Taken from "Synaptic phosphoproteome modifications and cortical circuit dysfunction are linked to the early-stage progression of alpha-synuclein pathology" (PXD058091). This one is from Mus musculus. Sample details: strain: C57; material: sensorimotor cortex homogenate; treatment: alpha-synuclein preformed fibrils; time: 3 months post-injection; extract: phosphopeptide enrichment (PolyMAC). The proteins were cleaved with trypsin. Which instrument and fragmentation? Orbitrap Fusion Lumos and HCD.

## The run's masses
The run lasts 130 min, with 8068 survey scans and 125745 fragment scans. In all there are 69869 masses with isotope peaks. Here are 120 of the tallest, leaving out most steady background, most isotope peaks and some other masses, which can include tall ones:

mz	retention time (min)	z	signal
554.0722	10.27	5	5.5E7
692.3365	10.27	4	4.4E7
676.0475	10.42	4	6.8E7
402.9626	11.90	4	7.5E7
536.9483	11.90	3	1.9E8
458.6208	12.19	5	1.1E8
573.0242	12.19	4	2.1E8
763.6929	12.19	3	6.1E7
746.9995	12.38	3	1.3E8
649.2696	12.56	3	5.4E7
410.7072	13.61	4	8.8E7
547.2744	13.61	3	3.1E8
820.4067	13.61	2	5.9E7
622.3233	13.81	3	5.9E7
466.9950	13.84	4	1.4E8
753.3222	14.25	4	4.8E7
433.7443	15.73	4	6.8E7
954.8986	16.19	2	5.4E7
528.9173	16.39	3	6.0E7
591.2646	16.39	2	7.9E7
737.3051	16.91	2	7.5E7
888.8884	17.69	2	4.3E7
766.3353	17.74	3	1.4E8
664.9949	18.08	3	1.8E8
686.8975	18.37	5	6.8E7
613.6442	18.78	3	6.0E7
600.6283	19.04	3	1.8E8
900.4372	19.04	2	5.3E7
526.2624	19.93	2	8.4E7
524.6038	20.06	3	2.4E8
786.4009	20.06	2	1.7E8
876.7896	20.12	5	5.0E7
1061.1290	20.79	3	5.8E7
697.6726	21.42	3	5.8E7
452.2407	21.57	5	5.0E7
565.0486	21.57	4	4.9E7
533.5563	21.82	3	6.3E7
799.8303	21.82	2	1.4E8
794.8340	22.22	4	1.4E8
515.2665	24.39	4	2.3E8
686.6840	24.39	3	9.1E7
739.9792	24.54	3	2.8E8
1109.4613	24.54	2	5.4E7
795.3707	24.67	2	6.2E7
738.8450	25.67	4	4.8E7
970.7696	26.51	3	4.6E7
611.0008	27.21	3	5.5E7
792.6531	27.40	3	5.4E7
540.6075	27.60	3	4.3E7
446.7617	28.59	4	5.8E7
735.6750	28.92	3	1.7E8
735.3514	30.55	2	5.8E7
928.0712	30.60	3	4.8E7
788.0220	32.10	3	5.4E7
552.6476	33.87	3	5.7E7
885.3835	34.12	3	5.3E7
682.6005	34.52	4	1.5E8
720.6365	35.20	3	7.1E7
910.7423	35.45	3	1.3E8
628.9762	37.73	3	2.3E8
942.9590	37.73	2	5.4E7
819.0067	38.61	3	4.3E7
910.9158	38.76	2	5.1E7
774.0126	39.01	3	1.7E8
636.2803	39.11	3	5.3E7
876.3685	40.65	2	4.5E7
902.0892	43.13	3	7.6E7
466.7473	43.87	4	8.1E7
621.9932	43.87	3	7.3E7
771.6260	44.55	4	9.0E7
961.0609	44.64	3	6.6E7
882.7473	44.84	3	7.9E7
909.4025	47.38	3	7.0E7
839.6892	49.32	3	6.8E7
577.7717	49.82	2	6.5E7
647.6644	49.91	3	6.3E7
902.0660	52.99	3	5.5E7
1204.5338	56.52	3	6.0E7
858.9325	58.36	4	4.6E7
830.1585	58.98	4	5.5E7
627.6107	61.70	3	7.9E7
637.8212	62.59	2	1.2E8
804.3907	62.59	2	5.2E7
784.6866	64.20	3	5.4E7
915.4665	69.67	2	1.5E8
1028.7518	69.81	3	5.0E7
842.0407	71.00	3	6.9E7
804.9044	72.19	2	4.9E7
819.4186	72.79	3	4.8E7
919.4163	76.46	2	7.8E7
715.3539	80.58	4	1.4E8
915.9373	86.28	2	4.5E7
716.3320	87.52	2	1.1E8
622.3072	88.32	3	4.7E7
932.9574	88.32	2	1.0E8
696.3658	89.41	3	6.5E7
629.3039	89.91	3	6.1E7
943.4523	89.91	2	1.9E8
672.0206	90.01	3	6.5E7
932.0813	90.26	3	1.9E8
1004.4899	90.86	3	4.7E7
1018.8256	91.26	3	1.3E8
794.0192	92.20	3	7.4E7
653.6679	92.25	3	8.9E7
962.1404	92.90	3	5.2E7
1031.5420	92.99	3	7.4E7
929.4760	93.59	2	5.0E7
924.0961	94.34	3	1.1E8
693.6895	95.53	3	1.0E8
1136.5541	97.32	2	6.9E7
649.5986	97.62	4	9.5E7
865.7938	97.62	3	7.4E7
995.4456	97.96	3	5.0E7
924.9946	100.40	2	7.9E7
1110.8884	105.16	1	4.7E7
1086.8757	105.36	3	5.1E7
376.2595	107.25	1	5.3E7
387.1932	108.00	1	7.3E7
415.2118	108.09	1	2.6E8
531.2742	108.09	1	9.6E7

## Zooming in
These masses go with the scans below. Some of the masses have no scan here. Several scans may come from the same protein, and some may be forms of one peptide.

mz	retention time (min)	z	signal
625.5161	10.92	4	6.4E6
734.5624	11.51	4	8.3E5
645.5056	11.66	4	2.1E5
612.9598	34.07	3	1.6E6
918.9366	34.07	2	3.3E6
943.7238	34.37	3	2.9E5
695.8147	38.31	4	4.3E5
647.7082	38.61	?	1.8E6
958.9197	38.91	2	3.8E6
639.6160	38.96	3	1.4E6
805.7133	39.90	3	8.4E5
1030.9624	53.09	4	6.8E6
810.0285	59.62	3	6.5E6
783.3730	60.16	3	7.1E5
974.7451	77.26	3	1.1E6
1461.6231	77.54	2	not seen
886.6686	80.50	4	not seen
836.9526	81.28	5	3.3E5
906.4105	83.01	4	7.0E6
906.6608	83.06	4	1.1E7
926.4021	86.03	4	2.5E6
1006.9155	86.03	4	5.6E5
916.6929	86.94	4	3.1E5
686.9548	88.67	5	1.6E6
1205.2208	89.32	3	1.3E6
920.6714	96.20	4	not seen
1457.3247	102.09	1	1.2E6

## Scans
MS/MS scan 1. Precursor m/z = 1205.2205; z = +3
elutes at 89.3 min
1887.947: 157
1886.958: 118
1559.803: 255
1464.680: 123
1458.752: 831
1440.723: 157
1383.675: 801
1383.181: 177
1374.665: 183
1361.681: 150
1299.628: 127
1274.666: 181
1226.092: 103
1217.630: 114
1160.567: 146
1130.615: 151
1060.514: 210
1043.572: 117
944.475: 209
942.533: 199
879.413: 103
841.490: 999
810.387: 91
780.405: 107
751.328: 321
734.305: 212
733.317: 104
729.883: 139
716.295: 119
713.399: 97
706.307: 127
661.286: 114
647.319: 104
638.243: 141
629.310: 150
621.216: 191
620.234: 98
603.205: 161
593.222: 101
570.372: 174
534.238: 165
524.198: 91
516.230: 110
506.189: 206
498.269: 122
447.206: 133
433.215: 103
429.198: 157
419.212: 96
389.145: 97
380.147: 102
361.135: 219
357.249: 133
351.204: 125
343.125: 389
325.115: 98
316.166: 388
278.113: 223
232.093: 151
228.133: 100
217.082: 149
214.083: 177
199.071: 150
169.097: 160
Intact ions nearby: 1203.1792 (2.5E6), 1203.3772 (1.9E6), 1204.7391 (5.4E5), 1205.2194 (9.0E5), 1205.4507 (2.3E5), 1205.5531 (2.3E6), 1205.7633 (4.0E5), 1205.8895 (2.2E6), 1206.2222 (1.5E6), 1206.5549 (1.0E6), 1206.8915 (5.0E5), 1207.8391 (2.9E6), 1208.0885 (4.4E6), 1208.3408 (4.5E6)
Fragment assignments: 357.249 y3, 570.372 y5, 841.490 y8, 942.533 y9, 1130.615 y11, 1274.666 y13, 1458.752 y15, 729.883 y15++, 1559.803 y16, 780.405 y16++, 1886.958 y19, 232.093 b3, 361.135 b4, 524.198 b5, 638.243 b6, 751.328 b7, 1383.181 y27-H3PO4++, 214.083 b3-H2O, 343.125 b4-H2O, 506.189 b5-H2O, 620.234 b6-H2O, 621.216 b6-NH3, 733.317 b7-H2O, 734.305 b7-NH3, 169.097 int. PA, 199.071 int. SE-H2O, 217.082 int. SE, 228.133 int. NL, 278.113 int. YN, 316.166 int. PAF, 380.147 int. SEY, 429.198 int. PTET, 447.206 int. PAFM, 534.238 int. PAFMS, 647.319 int. PAFMSL, 1887.947 y19 M+1
Match: SGSEYNLPAFMSLYS(+79.97)PTETPSGSSTTPSSGRPLK
Match probability: 0.80
Runners-up: SGSEYNLPAFMS(+79.97)LYSPTETPSGSSTTPSSGRPLK, 0.15
The fragments leave the site open.

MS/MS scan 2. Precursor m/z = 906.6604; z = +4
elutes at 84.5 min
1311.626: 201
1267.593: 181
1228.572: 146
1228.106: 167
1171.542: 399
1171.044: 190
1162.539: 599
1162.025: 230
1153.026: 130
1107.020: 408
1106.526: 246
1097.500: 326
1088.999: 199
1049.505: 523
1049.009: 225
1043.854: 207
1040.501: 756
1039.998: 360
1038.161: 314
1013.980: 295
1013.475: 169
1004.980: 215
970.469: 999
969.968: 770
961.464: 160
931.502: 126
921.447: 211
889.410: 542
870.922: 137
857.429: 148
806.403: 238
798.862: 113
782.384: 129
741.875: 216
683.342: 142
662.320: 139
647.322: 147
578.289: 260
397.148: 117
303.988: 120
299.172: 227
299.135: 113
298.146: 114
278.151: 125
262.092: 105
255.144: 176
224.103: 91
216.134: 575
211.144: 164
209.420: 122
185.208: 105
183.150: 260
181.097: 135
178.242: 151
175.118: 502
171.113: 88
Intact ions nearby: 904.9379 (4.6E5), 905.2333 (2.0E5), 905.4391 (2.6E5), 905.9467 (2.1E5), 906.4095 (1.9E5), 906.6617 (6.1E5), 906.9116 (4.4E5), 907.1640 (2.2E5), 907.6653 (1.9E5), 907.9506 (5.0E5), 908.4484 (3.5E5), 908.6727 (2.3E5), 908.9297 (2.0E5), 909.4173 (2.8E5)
Fragment assignments: 175.118 y1, 683.342 y5, 741.875 y12++, 806.403 y13++, 870.922 y14++, 921.447 y15++, 969.968 y16++, 1013.475 y17++, 1049.009 y18++, 1106.526 y19++, 1171.044 y20++, 216.134 b2, 397.148 b3, 961.464 y16-NH3++, 1004.980 y17-NH3++, 1039.998 y18-H2O++, 1040.501 y18-NH3++, 1097.500 y19-H2O++, 1162.025 y20-H2O++, 1162.539 y20-NH3++, 1267.593 y22-NH3++, 299.172 b3-H3PO4, 183.150 int. PI-CO, 211.144 int. PI, 299.135 int. PSN, 970.469 y16++ M+1, 1013.980 y17++ M+1, 1049.505 y18++ M+1, 1107.020 y19++ M+1, 1171.542 y20++ M+1
Match: SKT(+79.97)PPSNLS(+79.97)PIEDASPTEELRQAAEMEELHR picked at isotope +1
Match probability: 0.70
Runners-up: SKT(+79.97)PPS(+79.97)NLSPIEDASPTEELRQAAEMEELHR picked at isotope +1, 0.10
The fragments leave the site open.

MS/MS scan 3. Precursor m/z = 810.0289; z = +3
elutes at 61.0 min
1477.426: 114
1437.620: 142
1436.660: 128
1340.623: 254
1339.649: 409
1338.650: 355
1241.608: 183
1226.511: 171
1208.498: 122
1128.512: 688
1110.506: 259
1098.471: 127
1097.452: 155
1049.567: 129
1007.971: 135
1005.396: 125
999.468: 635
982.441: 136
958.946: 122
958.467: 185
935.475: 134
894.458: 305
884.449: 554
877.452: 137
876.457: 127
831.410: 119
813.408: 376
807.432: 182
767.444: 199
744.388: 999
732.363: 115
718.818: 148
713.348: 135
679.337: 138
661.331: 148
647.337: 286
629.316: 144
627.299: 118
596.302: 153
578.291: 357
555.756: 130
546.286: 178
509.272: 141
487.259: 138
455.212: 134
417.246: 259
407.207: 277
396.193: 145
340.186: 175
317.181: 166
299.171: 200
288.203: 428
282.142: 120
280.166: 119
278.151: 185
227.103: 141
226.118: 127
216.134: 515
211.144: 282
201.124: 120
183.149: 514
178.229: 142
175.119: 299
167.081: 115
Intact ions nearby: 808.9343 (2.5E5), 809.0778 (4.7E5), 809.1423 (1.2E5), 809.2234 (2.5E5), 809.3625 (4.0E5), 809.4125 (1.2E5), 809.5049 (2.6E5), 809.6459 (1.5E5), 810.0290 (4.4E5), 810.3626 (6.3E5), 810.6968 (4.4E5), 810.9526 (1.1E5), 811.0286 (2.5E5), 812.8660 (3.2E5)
Fragment assignments: 175.119 y1, 288.203 y2, 417.246 y3, 546.286 y4, 647.337 y5, 744.388 y6, 1097.452 y9, 718.818 y12++, 216.134 b2, 317.181 b3, 813.408 y7-H3PO4, 407.207 y7-H3PO4++, 884.449 y8-H3PO4, 999.468 y9-H3PO4, 1128.512 y10-H3PO4, 1241.608 y11-H3PO4, 1338.650 y12-H3PO4, 713.348 y13-H3PO4++, 299.171 b3-H2O, 807.432 b8-H3PO4, 183.149 int. PI-CO, 201.124 int. LS, 211.144 int. PI, 340.186 int. PIE, 455.212 int. PIED, 1339.649 y12-H3PO4 M+1
Match: SKTPPS(+79.97)NLSPIEDAS(+79.97)PTEELR
Match probability: 0.80
Runners-up: SKTPPSNLS(+79.97)PIEDAS(+79.97)PTEELR, 0.10; SKT(+79.97)PPSNLSPIEDAS(+79.97)PTEELR, 0.05
The fragments leave the site open.

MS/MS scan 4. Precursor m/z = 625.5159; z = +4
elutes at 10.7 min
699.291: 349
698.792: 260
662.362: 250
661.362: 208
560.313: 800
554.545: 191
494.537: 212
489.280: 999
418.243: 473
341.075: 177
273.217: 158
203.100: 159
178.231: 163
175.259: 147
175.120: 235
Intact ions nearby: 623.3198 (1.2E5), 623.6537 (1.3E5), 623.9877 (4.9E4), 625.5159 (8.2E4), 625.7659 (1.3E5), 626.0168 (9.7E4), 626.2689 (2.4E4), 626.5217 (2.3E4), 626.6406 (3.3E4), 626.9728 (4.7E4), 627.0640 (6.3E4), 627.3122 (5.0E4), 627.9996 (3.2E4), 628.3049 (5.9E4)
Fragment assignments: 175.120 y1, 418.243 y4, 489.280 y5, 560.313 y6, 661.362 y7, 698.792 b14++, 699.291 b14++ M+1
Match: HSDSGSDSKHDATASSS(+79.97)TTAAATAR
Match probability: 0.25
Runners-up: HSDSGSDSKHDATAS(+79.97)SSTTAAATAR, 0.15; HSDSGSDSKHDATASS(+79.97)STTAAATAR, 0.15; HSDSGSDSKHDATASSST(+79.97)TAAATAR, 0.10
The fragments leave the site open.

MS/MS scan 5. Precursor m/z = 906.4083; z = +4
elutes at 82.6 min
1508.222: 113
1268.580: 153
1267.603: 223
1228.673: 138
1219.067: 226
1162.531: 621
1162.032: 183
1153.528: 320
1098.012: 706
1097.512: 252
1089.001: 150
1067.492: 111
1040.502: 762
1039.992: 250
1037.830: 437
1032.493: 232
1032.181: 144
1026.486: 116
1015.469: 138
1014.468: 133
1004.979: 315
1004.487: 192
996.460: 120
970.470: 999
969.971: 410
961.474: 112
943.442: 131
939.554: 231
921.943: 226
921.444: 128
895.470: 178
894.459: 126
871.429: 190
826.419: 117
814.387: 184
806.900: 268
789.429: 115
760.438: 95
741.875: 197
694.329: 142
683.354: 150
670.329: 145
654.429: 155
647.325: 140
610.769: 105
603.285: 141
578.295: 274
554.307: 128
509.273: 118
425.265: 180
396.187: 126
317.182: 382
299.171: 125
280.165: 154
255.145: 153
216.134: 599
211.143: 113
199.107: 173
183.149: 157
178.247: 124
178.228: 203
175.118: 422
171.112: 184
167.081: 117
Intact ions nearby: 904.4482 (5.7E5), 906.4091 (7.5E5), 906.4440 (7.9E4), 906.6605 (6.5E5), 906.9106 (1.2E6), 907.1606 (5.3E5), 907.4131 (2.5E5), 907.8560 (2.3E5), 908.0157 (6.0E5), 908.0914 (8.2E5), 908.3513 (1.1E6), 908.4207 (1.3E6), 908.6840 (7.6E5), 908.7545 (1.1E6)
Fragment assignments: 175.118 y1, 425.265 y3, 554.307 y4, 683.354 y5, 814.387 y6, 943.442 y7, 1014.468 y8, 741.875 y12++, 921.444 y15++, 969.971 y16++, 1089.001 y18++, 216.134 b2, 317.182 b3, 996.460 y8-H2O, 1067.492 y9-H2O, 961.474 y16-NH3++, 1004.487 y17-H3PO4++, 1039.992 y18-H3PO4++, 1097.512 y19-H3PO4++, 1162.032 y20-H3PO4++, 199.107 b2-NH3, 299.171 b3-H2O, 894.459 b9-H3PO4, 396.187 int. PPSN, 509.273 int. PPSNL, 921.943 y15++ M+1, 1015.469 y8 M+1
Match: SKTPPSNLS(+79.97)PIEDAS(+79.97)PTEELRQAAEMEELHR
Match probability: 0.65
Runners-up: SKTPPS(+79.97)NLSPIEDAS(+79.97)PTEELRQAAEMEELHR, 0.30
The fragments leave the site open.

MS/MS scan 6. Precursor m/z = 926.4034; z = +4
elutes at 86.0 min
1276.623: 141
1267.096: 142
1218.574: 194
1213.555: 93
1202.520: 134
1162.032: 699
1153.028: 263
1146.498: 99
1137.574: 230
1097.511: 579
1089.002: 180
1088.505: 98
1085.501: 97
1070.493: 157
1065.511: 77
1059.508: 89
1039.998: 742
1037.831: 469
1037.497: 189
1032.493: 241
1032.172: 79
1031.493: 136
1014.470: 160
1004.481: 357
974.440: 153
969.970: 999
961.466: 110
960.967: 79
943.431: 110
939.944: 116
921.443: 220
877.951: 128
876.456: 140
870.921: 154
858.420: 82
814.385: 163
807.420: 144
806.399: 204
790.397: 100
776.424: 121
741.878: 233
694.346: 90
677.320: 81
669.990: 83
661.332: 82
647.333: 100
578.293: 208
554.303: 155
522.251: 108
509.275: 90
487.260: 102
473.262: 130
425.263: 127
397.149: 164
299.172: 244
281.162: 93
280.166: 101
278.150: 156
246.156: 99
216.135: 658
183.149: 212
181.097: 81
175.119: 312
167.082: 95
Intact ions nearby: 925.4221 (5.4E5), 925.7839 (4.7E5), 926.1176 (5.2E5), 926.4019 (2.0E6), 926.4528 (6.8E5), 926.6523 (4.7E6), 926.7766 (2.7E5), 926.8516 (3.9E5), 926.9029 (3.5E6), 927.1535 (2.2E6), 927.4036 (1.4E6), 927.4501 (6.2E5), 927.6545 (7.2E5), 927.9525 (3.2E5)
Fragment assignments: 175.119 y1, 425.263 y3, 554.303 y4, 814.385 y6, 943.431 y7, 1014.470 y8, 1085.501 y9, 1213.555 y10, 741.878 y12++, 806.399 y13++, 870.921 y14++, 921.443 y15++, 969.970 y16++, 1089.002 y18++, 1146.498 y19++, 216.135 b2, 397.149 b3, 960.967 y16-H2O++, 961.466 y16-NH3++, 1004.481 y17-H3PO4++, 1039.998 y18-H3PO4++, 1097.511 y19-H3PO4++, 1162.032 y20-H3PO4++, 1202.520 y20-NH3++, 1218.574 y21-H3PO4++, 1267.096 y22-H3PO4++, 299.172 b3-H3PO4, 694.346 b7-H3PO4, 974.440 b9-H3PO4, 509.275 int. PPSNL
Match: SKT(+79.97)PPSNLS(+79.97)PIEDAS(+79.97)PTEELRQAAEMEELHR
Match probability: 0.90

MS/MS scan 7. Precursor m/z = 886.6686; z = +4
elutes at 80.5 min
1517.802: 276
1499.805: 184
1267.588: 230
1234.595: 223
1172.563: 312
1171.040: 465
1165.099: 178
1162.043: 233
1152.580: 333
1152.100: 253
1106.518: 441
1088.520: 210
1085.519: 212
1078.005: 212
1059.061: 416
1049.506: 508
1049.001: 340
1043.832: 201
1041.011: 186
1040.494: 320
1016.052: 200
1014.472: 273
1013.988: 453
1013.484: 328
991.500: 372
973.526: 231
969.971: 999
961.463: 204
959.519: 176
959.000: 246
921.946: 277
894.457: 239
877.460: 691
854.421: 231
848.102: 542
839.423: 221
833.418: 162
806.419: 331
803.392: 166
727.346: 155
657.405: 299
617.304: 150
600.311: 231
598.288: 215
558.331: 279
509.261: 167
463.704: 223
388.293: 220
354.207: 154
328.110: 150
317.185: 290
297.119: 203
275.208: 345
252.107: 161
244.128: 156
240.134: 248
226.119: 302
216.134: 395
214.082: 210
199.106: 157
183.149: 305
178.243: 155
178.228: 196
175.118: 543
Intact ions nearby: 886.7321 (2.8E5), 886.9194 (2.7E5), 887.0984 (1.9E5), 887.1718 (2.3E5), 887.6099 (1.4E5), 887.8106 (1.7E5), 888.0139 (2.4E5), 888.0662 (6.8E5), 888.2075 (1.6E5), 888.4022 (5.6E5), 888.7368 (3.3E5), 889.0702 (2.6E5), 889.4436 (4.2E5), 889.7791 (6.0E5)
Fragment assignments: 175.118 y1, 1014.472 y8, 1085.519 y9, 969.971 y16++, 1013.484 y17++, 1049.001 y18++, 1106.518 y19++, 1171.040 y20++, 1043.832 y27+++, 216.134 b2, 317.185 b3, 463.704 y7-NH3++, 598.288 y10-H2O++, 961.463 y16-NH3++, 1040.494 y18-NH3++, 1162.043 y20-H2O++, 1267.588 y22-NH3++, 199.106 b2-NH3, 894.457 b9-H3PO4, 1013.988 y17++ M+1, 1049.506 y18++ M+1
Match: SKTPPSNLS(+79.97)PIEDASPTEELRQAAEMEELHR picked at isotope +1
Match probability: 0.55
Runners-up: SKTPPS(+79.97)NLSPIEDASPTEELRQAAEMEELHR picked at isotope +1, 0.25; SKT(+79.97)PPSNLSPIEDASPTEELRQAAEMEELHR picked at isotope +1, 0.05
The fragments leave the site open.

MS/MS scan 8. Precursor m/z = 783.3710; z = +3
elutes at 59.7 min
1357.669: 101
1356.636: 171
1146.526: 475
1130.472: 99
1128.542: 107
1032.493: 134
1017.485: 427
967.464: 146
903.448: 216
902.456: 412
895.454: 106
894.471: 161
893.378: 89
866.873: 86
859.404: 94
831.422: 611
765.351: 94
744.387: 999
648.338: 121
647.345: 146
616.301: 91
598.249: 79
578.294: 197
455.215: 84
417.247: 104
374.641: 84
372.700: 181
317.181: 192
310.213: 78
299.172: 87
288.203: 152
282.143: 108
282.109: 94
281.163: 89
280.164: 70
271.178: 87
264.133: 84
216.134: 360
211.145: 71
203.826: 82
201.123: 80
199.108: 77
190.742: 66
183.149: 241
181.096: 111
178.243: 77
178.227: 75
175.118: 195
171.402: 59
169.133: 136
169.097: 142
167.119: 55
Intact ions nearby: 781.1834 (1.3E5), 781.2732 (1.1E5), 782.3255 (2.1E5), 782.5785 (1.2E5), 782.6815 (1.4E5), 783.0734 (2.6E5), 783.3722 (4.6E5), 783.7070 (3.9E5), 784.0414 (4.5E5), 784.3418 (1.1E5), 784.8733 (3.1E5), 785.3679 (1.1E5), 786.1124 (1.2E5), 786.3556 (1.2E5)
Fragment assignments: 175.118 y1, 288.203 y2, 417.247 y3, 744.387 y6, 372.700 y6++, 831.422 y7, 902.456 y8, 1017.485 y9, 1146.526 y10, 216.134 b2, 317.181 b3, 271.178 y2-NH3, 199.108 b2-NH3, 299.172 b3-H2O, 894.471 b9-H3PO4, 183.149 int. PI-CO, 211.145 int. PI, 264.133 int. PPS-H2O, 282.143 int. PPS, 455.215 int. PIED
Match: SKTPPSNLS(+79.97)PIEDASPTEELR
Match probability: 0.80
Runners-up: SKTPPS(+79.97)NLSPIEDASPTEELR, 0.20
The fragments leave the site open.

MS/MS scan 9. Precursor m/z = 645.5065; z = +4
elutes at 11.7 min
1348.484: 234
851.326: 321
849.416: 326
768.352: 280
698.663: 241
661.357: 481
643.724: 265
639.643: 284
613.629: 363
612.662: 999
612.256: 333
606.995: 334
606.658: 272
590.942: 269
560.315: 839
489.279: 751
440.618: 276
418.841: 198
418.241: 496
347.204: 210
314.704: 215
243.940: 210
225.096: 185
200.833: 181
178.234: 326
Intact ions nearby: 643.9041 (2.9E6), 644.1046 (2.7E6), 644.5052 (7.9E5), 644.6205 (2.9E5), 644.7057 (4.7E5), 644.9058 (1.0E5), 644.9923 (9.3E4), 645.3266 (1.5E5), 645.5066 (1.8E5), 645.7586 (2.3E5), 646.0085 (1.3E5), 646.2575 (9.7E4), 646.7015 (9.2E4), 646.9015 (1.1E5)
Fragment assignments: 347.204 y3, 418.241 y4, 489.279 y5, 560.315 y6, 661.357 y7, 225.096 b2, 643.724 b12-H3PO4++
Match: HSDS(+79.97)GSDS(+79.97)KHDATASSSTTAAATAR
Match probability: 0.10
Runners-up: HSDS(+79.97)GS(+79.97)DSKHDATASSSTTAAATAR, 0.10; HSDSGS(+79.97)DS(+79.97)KHDATASSSTTAAATAR, 0.10
The fragments leave the site open.

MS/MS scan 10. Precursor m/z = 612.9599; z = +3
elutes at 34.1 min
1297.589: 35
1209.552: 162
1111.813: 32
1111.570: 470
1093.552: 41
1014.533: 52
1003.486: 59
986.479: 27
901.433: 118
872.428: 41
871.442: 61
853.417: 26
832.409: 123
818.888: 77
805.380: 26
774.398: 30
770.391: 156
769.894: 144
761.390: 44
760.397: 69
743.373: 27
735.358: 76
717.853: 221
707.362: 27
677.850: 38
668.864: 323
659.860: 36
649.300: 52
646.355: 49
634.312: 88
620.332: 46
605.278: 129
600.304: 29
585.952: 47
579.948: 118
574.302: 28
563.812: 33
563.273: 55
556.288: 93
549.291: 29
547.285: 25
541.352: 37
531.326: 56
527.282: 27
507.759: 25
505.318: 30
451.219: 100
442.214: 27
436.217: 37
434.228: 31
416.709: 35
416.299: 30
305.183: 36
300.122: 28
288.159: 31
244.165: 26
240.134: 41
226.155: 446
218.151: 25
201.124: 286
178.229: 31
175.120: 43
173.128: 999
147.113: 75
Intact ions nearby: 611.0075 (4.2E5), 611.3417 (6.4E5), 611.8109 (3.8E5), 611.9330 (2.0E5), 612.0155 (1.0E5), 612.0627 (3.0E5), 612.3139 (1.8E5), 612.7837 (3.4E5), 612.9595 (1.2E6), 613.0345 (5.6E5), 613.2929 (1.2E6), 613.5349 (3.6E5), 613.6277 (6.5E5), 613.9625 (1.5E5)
Fragment assignments: 147.113 y1, 218.151 y2, 305.183 y3, 434.228 y4, 563.273 y5, 634.312 y6, 735.358 y7, 832.409 y8, 416.709 y8++, 1209.552 y11, 605.278 y11++, 717.853 y13++, 818.888 y15++, 201.124 b2, 288.159 b3, 901.433 y9-H3PO4, 451.219 y9-H3PO4++, 1014.533 y10-H3PO4, 507.759 y10-H3PO4++, 1111.570 y11-H3PO4, 556.288 y11-H3PO4++, 620.332 y12-H3PO4++, 668.864 y13-H3PO4++, 769.894 y15-H3PO4++, 761.390 b15-H3PO4++, 173.128 a2, 226.155 int. PK, 300.122 int. SDP, 770.391 y15-H3PO4++ M+1
Match: SLSDPKPLS(+79.97)PTAEESAK
Match probability: 0.99

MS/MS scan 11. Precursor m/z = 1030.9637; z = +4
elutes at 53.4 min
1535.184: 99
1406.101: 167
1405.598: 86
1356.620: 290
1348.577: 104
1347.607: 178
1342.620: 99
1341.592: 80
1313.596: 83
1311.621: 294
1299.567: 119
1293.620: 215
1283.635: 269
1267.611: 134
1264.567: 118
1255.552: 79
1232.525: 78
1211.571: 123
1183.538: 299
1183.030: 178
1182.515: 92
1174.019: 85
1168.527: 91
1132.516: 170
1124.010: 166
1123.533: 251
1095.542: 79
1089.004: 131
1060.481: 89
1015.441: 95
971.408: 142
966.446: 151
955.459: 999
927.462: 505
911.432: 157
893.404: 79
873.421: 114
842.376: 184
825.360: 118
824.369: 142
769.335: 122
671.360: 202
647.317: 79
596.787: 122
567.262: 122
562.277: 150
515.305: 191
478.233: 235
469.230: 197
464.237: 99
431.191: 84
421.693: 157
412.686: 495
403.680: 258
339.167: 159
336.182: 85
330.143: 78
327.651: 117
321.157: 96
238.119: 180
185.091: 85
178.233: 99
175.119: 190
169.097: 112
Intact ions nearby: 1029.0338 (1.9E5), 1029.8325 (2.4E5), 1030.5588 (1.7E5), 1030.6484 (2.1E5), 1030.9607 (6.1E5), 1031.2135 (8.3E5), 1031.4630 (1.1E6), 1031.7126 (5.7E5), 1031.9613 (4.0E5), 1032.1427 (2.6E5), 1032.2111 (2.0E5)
Fragment assignments: 175.119 y1, 515.305 y4, 769.335 y6, 1015.441 y18++, 1405.598 y26++, 567.262 b5, 327.651 b6++, 842.376 b8, 421.693 b8++, 955.459 b9, 478.233 b9++, 1123.533 b11, 562.277 b11++, 1311.621 b13, 671.360 y6-H3PO4, 336.182 y6-H3PO4++, 873.421 y8-H3PO4, 966.446 y18-H3PO4++, 1060.481 y20-H3PO4++, 1089.004 y21-H3PO4++, 1132.516 y22-H3PO4++, 1183.030 y23-H3PO4++, 1264.567 y24-H3PO4++, 1348.577 y25-NH3++, 1356.620 y26-H3PO4++, 824.369 b8-H2O, 825.360 b8-NH3, 412.686 b8-H2O++, 469.230 b9-H2O++, 596.787 b12-H2O++, 1293.620 b13-H2O, 647.317 b13-H2O++, 927.462 a9, 1283.635 a13, 169.097 int. PA, 185.091 int. PS, 1183.538 y23-H3PO4++ M+1, 1406.101 y26++ M+1
Match: SRGEHSSTLPASTPSYTSGTSPTSLSSLEEDSDSS(+79.97)PSRR
Match probability: 0.75
Runners-up: SRGEHSSTLPASTPSYTSGTSPTSLSSLEEDSDS(+79.97)SPSRR, 0.10
The fragments leave the site open.

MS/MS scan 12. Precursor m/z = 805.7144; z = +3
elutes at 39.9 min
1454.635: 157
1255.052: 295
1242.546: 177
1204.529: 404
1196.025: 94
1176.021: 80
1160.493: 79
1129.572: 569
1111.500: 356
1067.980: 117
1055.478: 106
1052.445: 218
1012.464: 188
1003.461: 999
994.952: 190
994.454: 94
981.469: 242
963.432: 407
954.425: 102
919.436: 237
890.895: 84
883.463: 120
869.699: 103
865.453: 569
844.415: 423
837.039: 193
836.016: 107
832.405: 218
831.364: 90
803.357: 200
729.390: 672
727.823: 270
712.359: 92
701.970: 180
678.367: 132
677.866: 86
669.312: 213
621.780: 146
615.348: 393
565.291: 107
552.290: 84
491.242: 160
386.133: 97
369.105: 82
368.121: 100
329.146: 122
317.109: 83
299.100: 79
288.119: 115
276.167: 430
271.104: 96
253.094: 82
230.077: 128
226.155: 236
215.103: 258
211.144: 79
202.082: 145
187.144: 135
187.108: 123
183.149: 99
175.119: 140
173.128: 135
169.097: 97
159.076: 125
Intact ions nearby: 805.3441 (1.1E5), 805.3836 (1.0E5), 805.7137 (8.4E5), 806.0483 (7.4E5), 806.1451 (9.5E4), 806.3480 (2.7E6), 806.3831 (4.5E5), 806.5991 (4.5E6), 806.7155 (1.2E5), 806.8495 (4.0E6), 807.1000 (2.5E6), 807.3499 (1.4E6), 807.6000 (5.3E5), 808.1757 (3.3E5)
Fragment assignments: 832.405 y8, 919.436 y9, 1129.572 y11, 565.291 y11++, 677.866 y13++, 963.432 b8-H3PO4, 678.367 y13++ M+1
Match: T(+79.97)LQRSLS(+79.97)DPKPLSPTAEESAK
Match probability: 0.35
Runners-up: T(+79.97)LQRS(+79.97)LSDPKPLSPTAEESAK, 0.15; TLQRS(+79.97)LS(+79.97)DPKPLSPTAEESAK, 0.05
The fragments leave the site open.

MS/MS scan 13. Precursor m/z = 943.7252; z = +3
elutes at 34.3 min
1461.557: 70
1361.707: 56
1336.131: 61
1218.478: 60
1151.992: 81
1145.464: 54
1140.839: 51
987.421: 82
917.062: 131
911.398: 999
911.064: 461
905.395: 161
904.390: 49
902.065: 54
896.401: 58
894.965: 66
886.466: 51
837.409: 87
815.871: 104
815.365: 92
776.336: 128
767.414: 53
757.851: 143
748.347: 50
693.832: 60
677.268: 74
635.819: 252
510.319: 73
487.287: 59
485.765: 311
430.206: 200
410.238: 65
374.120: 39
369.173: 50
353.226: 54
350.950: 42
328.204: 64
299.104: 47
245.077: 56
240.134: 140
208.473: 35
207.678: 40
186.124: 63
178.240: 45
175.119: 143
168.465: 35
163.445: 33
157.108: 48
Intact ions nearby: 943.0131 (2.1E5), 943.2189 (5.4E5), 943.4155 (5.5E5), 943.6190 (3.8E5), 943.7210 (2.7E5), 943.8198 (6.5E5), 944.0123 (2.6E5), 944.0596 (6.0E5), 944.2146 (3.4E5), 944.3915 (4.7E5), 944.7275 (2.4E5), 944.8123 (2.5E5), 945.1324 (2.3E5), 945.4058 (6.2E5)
Fragment assignments: 175.119 y1, 328.204 y5++, 485.765 y7++, 635.819 y10++, 757.851 y12++, 815.365 y13++, 430.206 b4, 677.268 b6, 776.336 b7, 904.390 b8, 157.108 y1-H2O, 510.319 y4-NH3, 767.414 y6-NH3, 987.421 b9-H3PO4, 1461.557 b13-H3PO4, 911.064 precursor-H3PO4+++, 245.077 int. DE, 815.871 y13++ M+1, 911.398 precursor-H3PO4+++ M+1
Match: RSADC(+57.02)SVQT(+79.97)DDEDNADWEQPVRR
Match probability: 0.99

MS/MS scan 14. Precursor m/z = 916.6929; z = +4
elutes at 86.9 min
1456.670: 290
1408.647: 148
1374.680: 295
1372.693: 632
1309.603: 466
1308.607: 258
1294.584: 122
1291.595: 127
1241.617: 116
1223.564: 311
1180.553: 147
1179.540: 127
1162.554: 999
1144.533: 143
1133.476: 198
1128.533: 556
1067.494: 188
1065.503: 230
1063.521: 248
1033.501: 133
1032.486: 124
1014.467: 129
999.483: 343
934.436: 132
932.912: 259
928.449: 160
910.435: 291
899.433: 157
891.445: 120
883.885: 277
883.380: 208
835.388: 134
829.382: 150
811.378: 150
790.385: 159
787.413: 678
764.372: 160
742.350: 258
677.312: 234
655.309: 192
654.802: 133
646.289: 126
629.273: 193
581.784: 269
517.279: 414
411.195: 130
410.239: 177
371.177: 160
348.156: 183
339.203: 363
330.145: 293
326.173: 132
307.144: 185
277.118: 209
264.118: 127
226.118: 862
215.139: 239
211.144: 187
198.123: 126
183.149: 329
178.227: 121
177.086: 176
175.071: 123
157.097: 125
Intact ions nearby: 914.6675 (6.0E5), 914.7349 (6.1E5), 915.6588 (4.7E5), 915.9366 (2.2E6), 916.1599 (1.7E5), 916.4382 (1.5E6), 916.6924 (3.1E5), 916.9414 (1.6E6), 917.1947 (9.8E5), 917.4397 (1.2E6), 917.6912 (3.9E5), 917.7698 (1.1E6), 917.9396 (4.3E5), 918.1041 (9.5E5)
Fragment assignments: 307.144 y2, 517.279 y4, 677.312 y5, 790.385 y6, 891.445 y7, 1065.503 y9, 1162.554 y10, 581.784 y10++, 1372.693 y12, 1144.533 y10-H2O, 1133.476 b11-H2O, 883.380 b17-H2O++, 932.912 b18-H2O++, 1291.595 b25-NH3++, 330.145 int. SPY-H2O, 339.203 int. PQI, 348.156 int. SPY, 371.177 int. LC(+57.02)P, 410.239 int. PQIA, 646.289 int. PSSTLC(+57.02), 883.885 b17-H2O++ M+1
Match: S(+79.97)PSVSPDRGSTPTSPYSVPQIAPLPSSTLC(+57.02)PIC(+57.02)K
Match probability: 0.35
Runners-up: SPSVS(+79.97)PDRGSTPTSPYSVPQIAPLPSSTLC(+57.02)PIC(+57.02)K, 0.15
The fragments leave the site open.
Further peaks fit a co-eluting peptide: AYHEQLSVAEITNAC(+57.02)FEPANQMVK (3+), giving 742.350 b6, 787.413 y7, 829.382 b7, 928.449 b8, 999.483 b9, 1063.521 y9, 1128.533 b10, 1241.617 b11, 1294.584 y11

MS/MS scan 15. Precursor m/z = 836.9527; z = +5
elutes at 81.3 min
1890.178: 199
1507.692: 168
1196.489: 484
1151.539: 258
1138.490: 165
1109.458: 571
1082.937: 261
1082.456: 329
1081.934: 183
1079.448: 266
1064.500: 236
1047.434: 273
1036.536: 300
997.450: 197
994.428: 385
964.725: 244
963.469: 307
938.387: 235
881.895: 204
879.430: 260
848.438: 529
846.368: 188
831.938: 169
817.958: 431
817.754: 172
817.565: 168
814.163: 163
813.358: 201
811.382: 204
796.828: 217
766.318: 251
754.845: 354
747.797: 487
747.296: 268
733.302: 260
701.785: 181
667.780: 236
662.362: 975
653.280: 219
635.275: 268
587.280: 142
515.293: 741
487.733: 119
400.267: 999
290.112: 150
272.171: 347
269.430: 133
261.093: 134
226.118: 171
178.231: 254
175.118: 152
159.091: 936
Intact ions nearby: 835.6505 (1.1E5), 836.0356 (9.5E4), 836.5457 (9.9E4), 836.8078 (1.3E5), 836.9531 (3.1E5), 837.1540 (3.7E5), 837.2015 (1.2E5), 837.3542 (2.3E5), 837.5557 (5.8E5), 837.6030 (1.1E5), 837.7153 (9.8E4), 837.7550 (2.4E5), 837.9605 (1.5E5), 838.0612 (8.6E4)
Fragment assignments: 175.118 y1, 272.171 y2, 400.267 y3, 515.293 y4, 662.362 y5, 848.438 y6, 963.469 y7, 1507.692 y12, 635.275 b5, 766.318 b6, 994.428 b8, 1109.458 b9, 1196.489 b10, 747.296 b12++, 796.828 b13++, 846.368 b14++, 938.387 b16-H3PO4++, 1081.934 b19-H3PO4++, 159.091 immonium W
Match: REEGYMLDDSHC(+57.02)VVS(+79.97)DSEAYHLGQEETDWFDKPR
Match probability: 0.60
Runners-up: REEGYMLDDSHC(+57.02)VVSDS(+79.97)EAYHLGQEETDWFDKPR, 0.35
The fragments leave the site open.

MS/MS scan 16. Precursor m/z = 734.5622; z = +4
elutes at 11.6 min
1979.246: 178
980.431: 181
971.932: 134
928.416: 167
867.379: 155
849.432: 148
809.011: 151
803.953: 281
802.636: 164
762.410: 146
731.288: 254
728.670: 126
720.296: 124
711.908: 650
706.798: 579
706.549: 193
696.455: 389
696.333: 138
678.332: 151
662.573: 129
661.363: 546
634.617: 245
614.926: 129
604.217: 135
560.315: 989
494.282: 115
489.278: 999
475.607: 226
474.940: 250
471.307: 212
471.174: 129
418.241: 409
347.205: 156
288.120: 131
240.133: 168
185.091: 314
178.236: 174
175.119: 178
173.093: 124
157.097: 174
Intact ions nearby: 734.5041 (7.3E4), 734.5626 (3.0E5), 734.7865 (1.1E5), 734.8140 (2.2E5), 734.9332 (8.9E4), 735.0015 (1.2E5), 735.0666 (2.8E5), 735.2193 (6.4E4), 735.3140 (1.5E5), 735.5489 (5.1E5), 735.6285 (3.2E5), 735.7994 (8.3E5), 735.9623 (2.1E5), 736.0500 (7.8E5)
Fragment assignments: none made
Match: no reliable match

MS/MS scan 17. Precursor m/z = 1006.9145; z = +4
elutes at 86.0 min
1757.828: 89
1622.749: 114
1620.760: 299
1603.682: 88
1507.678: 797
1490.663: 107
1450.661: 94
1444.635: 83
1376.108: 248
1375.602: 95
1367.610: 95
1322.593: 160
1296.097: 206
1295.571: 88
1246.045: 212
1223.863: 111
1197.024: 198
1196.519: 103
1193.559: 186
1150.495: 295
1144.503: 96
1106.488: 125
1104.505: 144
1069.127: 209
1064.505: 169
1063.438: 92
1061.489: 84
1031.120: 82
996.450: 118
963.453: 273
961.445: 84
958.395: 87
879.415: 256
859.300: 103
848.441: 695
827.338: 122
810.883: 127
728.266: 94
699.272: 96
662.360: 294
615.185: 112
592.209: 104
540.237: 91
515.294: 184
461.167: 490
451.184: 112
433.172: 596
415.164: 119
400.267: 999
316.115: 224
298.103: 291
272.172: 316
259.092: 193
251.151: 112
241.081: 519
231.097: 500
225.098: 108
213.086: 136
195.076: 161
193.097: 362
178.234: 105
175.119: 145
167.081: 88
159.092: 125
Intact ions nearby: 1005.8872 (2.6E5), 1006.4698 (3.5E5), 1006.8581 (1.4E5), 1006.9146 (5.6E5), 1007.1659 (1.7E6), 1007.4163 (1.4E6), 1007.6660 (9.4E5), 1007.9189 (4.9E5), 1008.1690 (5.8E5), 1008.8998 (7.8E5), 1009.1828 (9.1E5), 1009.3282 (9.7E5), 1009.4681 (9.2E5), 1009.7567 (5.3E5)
Fragment assignments: 175.119 y1, 272.172 y2, 400.267 y3, 515.294 y4, 662.360 y5, 848.441 y6, 1064.505 y8, 1193.559 y9, 1322.593 y10, 1450.661 y11, 1507.678 y12, 1620.760 y13, 810.883 y13++, 1757.828 y14, 879.415 y14++, 1104.505 y18++, 259.092 b2, 316.115 b3, 1490.663 y12-NH3, 1196.519 y20-H3PO4++, 1246.045 y21-H3PO4++, 1375.602 y23-H3PO4++, 241.081 b2-H2O, 298.103 b3-H2O, 461.167 b4-H2O, 592.209 b5-H2O, 231.097 a2, 225.098 int. SH, 251.151 int. HL, 451.184 int. SEAY, 159.092 immonium W, 1197.024 y20-H3PO4++ M+1, 1376.108 y23-H3PO4++ M+1
Match: EEGYMLDDSHC(+57.02)VVS(+79.97)DSEAYHLGQEETDWFDKPR
Match probability: 0.85
Runners-up: EEGYMLDDSHC(+57.02)VVSDS(+79.97)EAYHLGQEETDWFDKPR, 0.10
The fragments leave the site open.

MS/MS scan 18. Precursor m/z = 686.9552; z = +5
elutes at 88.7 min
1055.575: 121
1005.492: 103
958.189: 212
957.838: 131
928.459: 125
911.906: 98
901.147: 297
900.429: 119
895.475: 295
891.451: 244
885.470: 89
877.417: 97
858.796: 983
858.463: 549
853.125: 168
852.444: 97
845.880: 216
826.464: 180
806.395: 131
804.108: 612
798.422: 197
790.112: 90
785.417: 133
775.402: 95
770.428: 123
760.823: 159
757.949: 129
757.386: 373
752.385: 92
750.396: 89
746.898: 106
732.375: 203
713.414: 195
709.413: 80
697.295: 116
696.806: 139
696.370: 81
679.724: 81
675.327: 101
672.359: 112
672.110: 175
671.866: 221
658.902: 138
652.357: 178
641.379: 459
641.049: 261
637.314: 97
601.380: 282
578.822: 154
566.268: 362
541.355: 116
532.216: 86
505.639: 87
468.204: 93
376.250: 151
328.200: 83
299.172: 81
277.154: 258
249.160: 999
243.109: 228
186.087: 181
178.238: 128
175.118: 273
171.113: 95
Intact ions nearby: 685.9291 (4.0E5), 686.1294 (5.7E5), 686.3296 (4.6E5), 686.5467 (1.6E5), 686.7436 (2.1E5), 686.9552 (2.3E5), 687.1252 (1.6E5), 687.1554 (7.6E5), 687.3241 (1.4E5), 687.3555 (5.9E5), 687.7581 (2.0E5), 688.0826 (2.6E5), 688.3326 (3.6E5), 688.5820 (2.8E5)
Fragment assignments: 175.118 y1, 541.355 y4, 376.250 y6++, 601.380 y10++, 658.902 y11++, 709.413 y12++, 757.949 y13++, 505.639 y13+++, 826.464 y14++, 641.049 y16+++, 277.154 b2, 249.160 a2, 243.109 int. GQG, 299.172 int. LGQ, 641.379 y16+++ M+1
Match: YLGQGLQYGS(+79.97)FTDLRHPTDLLSHPLPLRR
Match probability: 0.35
Runners-up: YLGQGLQY(+79.97)GSFTDLRHPTDLLSHPLPLRR, 0.35; YLGQGLQYGSFT(+79.97)DLRHPTDLLSHPLPLRR, 0.20
The fragments leave the site open.

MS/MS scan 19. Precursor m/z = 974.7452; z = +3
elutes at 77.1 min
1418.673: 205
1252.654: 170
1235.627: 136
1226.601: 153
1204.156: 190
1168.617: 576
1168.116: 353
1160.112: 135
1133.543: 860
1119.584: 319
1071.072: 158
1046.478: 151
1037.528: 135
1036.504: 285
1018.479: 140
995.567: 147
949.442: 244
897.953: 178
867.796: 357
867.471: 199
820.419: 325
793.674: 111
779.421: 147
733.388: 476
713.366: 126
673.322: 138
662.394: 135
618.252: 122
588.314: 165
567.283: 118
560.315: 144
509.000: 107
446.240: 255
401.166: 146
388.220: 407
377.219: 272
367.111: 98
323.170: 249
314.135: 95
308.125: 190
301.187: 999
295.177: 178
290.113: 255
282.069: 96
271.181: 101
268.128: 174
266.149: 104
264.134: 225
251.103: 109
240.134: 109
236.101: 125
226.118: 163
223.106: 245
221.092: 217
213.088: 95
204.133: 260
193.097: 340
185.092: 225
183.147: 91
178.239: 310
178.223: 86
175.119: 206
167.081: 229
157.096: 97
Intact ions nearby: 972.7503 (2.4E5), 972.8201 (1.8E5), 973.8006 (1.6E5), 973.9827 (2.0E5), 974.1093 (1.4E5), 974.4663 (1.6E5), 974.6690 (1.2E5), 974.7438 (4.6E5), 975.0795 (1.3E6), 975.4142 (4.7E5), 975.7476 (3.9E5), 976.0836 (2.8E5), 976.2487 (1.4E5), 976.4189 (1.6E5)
Fragment assignments: 204.133 y2, 301.187 y3, 388.220 y4, 733.388 y7, 820.419 y8, 1036.504 y10, 1133.543 y11, 567.283 y11++, 1418.673 y14, 221.092 b2, 308.125 b3, 618.252 b5, 1018.479 y10-H2O, 897.953 y18-H3PO4++, 290.113 b3-H2O, 193.097 a2, 314.135 int. PSE, 401.166 int. PSES
Match: GYSYFTGSS(+79.97)PPLS(+79.97)PSTPSESPTFSPGK
Match probability: 0.55
Runners-up: GYSYFTGS(+79.97)SPPLS(+79.97)PSTPSESPTFSPGK, 0.15; GYSYFT(+79.97)GSSPPLS(+79.97)PSTPSESPTFSPGK, 0.10
The fragments leave the site open.

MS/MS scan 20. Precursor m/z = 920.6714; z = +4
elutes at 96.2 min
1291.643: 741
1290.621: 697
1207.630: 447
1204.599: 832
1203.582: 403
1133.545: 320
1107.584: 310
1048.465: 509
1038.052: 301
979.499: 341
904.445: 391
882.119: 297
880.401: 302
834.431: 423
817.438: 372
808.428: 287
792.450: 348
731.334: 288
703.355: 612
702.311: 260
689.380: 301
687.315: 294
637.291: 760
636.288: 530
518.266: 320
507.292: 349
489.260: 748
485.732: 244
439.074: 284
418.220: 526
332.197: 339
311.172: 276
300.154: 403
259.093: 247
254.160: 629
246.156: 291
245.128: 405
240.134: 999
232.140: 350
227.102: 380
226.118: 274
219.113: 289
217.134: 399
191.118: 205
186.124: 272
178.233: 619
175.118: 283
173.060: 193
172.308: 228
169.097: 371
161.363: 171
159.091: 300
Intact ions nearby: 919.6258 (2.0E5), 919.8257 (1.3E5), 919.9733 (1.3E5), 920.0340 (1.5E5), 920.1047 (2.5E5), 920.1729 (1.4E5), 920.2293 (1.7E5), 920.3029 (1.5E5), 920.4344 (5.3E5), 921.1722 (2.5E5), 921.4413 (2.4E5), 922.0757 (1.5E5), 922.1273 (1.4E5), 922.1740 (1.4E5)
Fragment assignments: 175.118 y1, 232.140 y2, 418.220 y3, 489.260 y4, 245.128 y4++, 689.380 y6, 1048.465 y9, 1290.621 y11, 254.160 b2, 702.311 b18+++, 637.291 y11-NH3++, 300.154 int. ELG, 159.091 immonium W
Match: RPHSLSIT(+79.97)PEAFDSDEELGDILEEDDSLAWGR
Match probability: 0.50
Runners-up: RPHSLS(+79.97)ITPEAFDSDEELGDILEEDDSLAWGR, 0.20; RPHS(+79.97)LSITPEAFDSDEELGDILEEDDSLAWGR, 0.15
The fragments leave the site open.

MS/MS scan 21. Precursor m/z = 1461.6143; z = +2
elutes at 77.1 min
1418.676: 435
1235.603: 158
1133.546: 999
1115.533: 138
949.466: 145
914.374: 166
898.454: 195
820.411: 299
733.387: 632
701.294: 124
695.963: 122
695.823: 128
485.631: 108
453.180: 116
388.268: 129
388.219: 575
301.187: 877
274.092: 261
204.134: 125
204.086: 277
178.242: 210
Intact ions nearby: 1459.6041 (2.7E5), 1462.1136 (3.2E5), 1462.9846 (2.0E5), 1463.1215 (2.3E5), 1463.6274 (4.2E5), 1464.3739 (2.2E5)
Fragment assignments: 204.134 y2, 301.187 y3, 388.219 y4, 733.387 y7, 820.411 y8, 949.466 y9, 1133.546 y11, 1418.676 y14, 1115.533 y11-H2O, 453.180 b4-H2O, 701.294 b6-H2O
Match: GYSYFTGSS(+79.97)PPLS(+79.97)PSTPSESPTFSPGK
Match probability: 0.40
Runners-up: GYSYFTGS(+79.97)SPPLS(+79.97)PSTPSESPTFSPGK, 0.10; GYS(+79.97)YFTGSSPPLS(+79.97)PSTPSESPTFSPGK, 0.10; GYSYFTGS(+79.97)S(+79.97)PPLSPSTPSESPTFSPGK, 0.10
The fragments leave the site open.

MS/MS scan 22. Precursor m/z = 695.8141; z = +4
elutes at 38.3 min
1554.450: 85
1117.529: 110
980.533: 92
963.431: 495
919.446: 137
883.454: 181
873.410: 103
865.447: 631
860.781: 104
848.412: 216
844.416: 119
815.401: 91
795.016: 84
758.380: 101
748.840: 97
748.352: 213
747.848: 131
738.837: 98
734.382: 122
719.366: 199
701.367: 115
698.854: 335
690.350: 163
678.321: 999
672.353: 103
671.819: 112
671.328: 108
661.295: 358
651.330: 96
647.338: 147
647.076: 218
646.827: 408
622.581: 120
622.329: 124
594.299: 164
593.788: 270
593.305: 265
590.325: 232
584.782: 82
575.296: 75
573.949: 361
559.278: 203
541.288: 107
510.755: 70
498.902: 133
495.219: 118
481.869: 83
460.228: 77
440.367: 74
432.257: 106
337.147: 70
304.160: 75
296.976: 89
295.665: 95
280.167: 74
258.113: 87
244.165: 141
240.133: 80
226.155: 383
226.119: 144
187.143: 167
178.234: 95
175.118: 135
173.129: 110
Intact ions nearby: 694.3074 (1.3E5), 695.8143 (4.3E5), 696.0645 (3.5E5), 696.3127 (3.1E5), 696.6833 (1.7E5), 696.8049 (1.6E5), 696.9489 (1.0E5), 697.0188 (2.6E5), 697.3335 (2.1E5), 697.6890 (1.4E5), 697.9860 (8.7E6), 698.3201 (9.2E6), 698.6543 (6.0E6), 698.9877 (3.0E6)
Fragment assignments: 175.118 y1, 304.160 y2, 432.257 y3, 590.325 y5, 295.665 y5++, 719.366 y6, 848.412 y7, 919.446 y8, 460.228 y8++, 510.755 y9++, 1117.529 y10, 559.278 y10++, 747.848 y13++, 498.902 y13+++, 573.949 y15+++, 748.840 b12++, 701.367 y6-H2O, 593.788 y11-H3PO4++, 698.854 y13-H3PO4++, 738.837 y13-H2O++, 963.431 b8-H3PO4, 187.143 a2, 671.328 precursor-H3PO4++++, 748.352 y13++ M+1
Match: TLQRS(+79.97)LS(+79.97)DPKPLS(+79.97)PTAEESAKER
Match probability: 0.40
Runners-up: T(+79.97)LQRSLS(+79.97)DPKPLS(+79.97)PTAEESAKER, 0.35; T(+79.97)LQRS(+79.97)LSDPKPLS(+79.97)PTAEESAKER, 0.20
The fragments leave the site open.

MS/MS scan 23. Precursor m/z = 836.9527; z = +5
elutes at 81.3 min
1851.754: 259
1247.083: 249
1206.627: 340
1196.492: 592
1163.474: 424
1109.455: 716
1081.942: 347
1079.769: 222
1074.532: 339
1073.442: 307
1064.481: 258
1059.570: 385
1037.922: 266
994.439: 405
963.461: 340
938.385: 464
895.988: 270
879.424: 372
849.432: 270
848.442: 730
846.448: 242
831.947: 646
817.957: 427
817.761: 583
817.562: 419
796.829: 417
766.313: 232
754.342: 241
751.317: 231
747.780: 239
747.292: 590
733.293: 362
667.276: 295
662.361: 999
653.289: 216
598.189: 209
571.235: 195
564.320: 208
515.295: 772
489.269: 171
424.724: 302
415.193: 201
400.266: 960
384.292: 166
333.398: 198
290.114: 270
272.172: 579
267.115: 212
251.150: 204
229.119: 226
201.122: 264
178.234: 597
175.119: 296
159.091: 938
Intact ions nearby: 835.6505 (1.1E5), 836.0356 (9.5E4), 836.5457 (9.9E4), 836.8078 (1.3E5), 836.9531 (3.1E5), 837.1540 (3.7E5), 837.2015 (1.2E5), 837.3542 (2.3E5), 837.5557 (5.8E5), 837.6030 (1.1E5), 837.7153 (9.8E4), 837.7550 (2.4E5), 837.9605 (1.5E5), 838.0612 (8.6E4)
Against scan 17, this peptide measures about 156.10 Da heavier. The peaks in common include that scan's y1, y2, y3, y4, y5, y6 and y14++. Moved by the same mass: that scan's b2 to 415.193 (b3 here).
Fragment assignments: 175.119 y1, 272.172 y2, 400.266 y3, 515.295 y4, 662.361 y5, 848.442 y6, 424.724 y6++, 963.461 y7, 754.342 y12++, 879.424 y14++, 415.193 b3, 766.313 b6, 994.439 b8, 1109.455 b9, 1196.492 b10, 667.276 b11++, 747.292 b12++, 796.829 b13++, 653.289 y10-NH3++, 938.385 b16-H3PO4++, 1081.942 b19-H3PO4++, 1163.474 b20-H3PO4++, 201.122 int. LD-CO, 229.119 int. LD, 251.150 int. HL, 159.091 immonium W
Match: REEGYMLDDSHC(+57.02)VVS(+79.97)DSEAYHLGQEETDWFDKPR
Match probability: 0.65
Runners-up: REEGYMLDDSHC(+57.02)VVSDS(+79.97)EAYHLGQEETDWFDKPR, 0.35
The fragments leave the site open.

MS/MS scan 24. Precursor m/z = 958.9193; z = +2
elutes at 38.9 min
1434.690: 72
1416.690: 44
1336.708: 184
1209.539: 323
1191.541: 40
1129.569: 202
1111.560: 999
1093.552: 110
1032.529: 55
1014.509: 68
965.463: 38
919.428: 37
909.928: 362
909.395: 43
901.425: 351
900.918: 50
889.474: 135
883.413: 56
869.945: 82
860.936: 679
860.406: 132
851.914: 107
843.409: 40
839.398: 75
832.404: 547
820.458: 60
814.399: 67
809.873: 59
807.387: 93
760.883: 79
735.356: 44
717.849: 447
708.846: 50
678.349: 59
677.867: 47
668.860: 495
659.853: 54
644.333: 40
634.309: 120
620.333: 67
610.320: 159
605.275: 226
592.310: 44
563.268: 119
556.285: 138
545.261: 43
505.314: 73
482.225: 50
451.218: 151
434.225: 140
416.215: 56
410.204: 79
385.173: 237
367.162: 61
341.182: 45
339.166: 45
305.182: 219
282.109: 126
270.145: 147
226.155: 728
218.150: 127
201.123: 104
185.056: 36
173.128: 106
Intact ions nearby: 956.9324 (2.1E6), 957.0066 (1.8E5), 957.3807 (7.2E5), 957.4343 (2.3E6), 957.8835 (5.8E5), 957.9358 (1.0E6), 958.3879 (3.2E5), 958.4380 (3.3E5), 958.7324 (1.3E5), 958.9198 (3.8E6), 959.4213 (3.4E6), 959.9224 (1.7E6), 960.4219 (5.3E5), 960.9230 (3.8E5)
Relative to scan 10, the neutral mass is about 79.97 Da heavier. Recurring here: that scan's y4, y5, y6, y7, y8, y11, y11++ and y13++.
Fragment assignments: 218.150 y2, 305.182 y3, 434.225 y4, 563.268 y5, 634.309 y6, 735.356 y7, 832.404 y8, 1209.539 y11, 605.275 y11++, 1434.690 y13, 717.849 y13++, 201.123 b2, 416.215 y4-H2O, 545.261 y5-H2O, 814.399 y8-H2O, 451.218 y9-H3PO4++, 1014.509 y10-H3PO4, 1111.560 y11-H3PO4, 1191.541 y11-H2O, 556.285 y11-H3PO4++, 620.333 y12-H3PO4++, 1336.708 y13-H3PO4, 1416.690 y13-H2O, 668.860 y13-H3PO4++, 708.846 y13-H2O++, 809.873 y15-H3PO4++, 270.145 b3-H3PO4, 385.173 b4-H3PO4, 482.225 b5-H3PO4, 610.320 b6-H3PO4, 820.458 b8-H3PO4, 173.128 a2, 909.928 precursor-H3PO4++, 226.155 int. PK, 341.182 int. DPK
Match: SLS(+79.97)DPKPLS(+79.97)PTAEESAK
Match probability: 0.98

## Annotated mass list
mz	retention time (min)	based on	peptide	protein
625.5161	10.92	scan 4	HSDSGSDSKHDATASSS(+79.97)TTAAATAR (only a guess)	Bsn, if the peptide is right
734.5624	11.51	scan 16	unassigned	-
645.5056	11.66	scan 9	HSDS(+79.97)GSDS(+79.97)KHDATASSSTTAAATAR (only a guess)	Bsn, if the peptide is right
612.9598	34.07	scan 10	SLSDPKPLS(+79.97)PTAEESAK	Bsn
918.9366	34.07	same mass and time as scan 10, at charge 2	SLSDPKPLS(+79.97)PTAEESAK	Bsn
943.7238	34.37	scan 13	RSADC(+57.02)SVQT(+79.97)DDEDNADWEQPVRR	Bsn
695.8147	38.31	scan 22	TLQRS(+79.97)LS(+79.97)DPKPLS(+79.97)PTAEESAKER (site uncertain)	Bsn
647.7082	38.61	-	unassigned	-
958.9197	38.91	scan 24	SLS(+79.97)DPKPLS(+79.97)PTAEESAK	Bsn
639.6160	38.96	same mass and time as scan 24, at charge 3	SLS(+79.97)DPKPLS(+79.97)PTAEESAK	Bsn
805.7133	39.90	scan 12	T(+79.97)LQRSLS(+79.97)DPKPLSPTAEESAK (only a guess)	Bsn, if the peptide is right
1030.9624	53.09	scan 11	SRGEHSSTLPASTPSYTSGTSPTSLSSLEEDSDSS(+79.97)PSRR (site uncertain)	Bsn
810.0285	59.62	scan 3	SKTPPS(+79.97)NLSPIEDAS(+79.97)PTEELR (site uncertain)	Bsn
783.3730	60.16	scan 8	SKTPPSNLS(+79.97)PIEDASPTEELR (site uncertain)	Bsn
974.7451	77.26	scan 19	GYSYFTGSS(+79.97)PPLS(+79.97)PSTPSESPTFSPGK (uncertain)	Bsn, if the peptide is right
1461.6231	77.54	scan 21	GYSYFTGSS(+79.97)PPLS(+79.97)PSTPSESPTFSPGK (only a guess)	Bsn, if the peptide is right
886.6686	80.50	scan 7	SKTPPSNLS(+79.97)PIEDASPTEELRQAAEMEELHR picked at isotope +1 (site uncertain)	Bsn
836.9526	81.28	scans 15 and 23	REEGYMLDDSHC(+57.02)VVS(+79.97)DSEAYHLGQEETDWFDKPR (site uncertain)	Bsn
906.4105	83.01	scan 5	SKTPPSNLS(+79.97)PIEDAS(+79.97)PTEELRQAAEMEELHR (site uncertain)	Bsn
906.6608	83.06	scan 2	SKT(+79.97)PPSNLS(+79.97)PIEDASPTEELRQAAEMEELHR picked at isotope +1 (uncertain)	Bsn, if the peptide is right
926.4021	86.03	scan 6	SKT(+79.97)PPSNLS(+79.97)PIEDAS(+79.97)PTEELRQAAEMEELHR	Bsn
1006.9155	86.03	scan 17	EEGYMLDDSHC(+57.02)VVS(+79.97)DSEAYHLGQEETDWFDKPR (site uncertain)	Bsn
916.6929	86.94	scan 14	S(+79.97)PSVSPDRGSTPTSPYSVPQIAPLPSSTLC(+57.02)PIC(+57.02)K (only a guess)	Bsn, if the peptide is right
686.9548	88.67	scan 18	YLGQGLQYGS(+79.97)FTDLRHPTDLLSHPLPLRR (site uncertain)	Bsn
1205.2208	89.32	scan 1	SGSEYNLPAFMSLYS(+79.97)PTETPSGSSTTPSSGRPLK (site uncertain)	Bsn
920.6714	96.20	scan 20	RPHSLSIT(+79.97)PEAFDSDEELGDILEEDDSLAWGR (site uncertain)	Bsn
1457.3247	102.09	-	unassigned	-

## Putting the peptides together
- Scans 1, 3, 5, 6, 7, 8, 10, 11, 13, 15, 17, 18, 20, 22, 23 and 24: 11 peptides of Protein bassoon (Bsn, O88737). These scans cover residues 776-807, 985-1023, 1100-1130, 1159-1192, 2037-2065, 2614-2636, 2854-2876 and 3564-3597 of its 3942 residues. Scans 2, 4, 9, 12, 14, 19 and 21 may belong here too.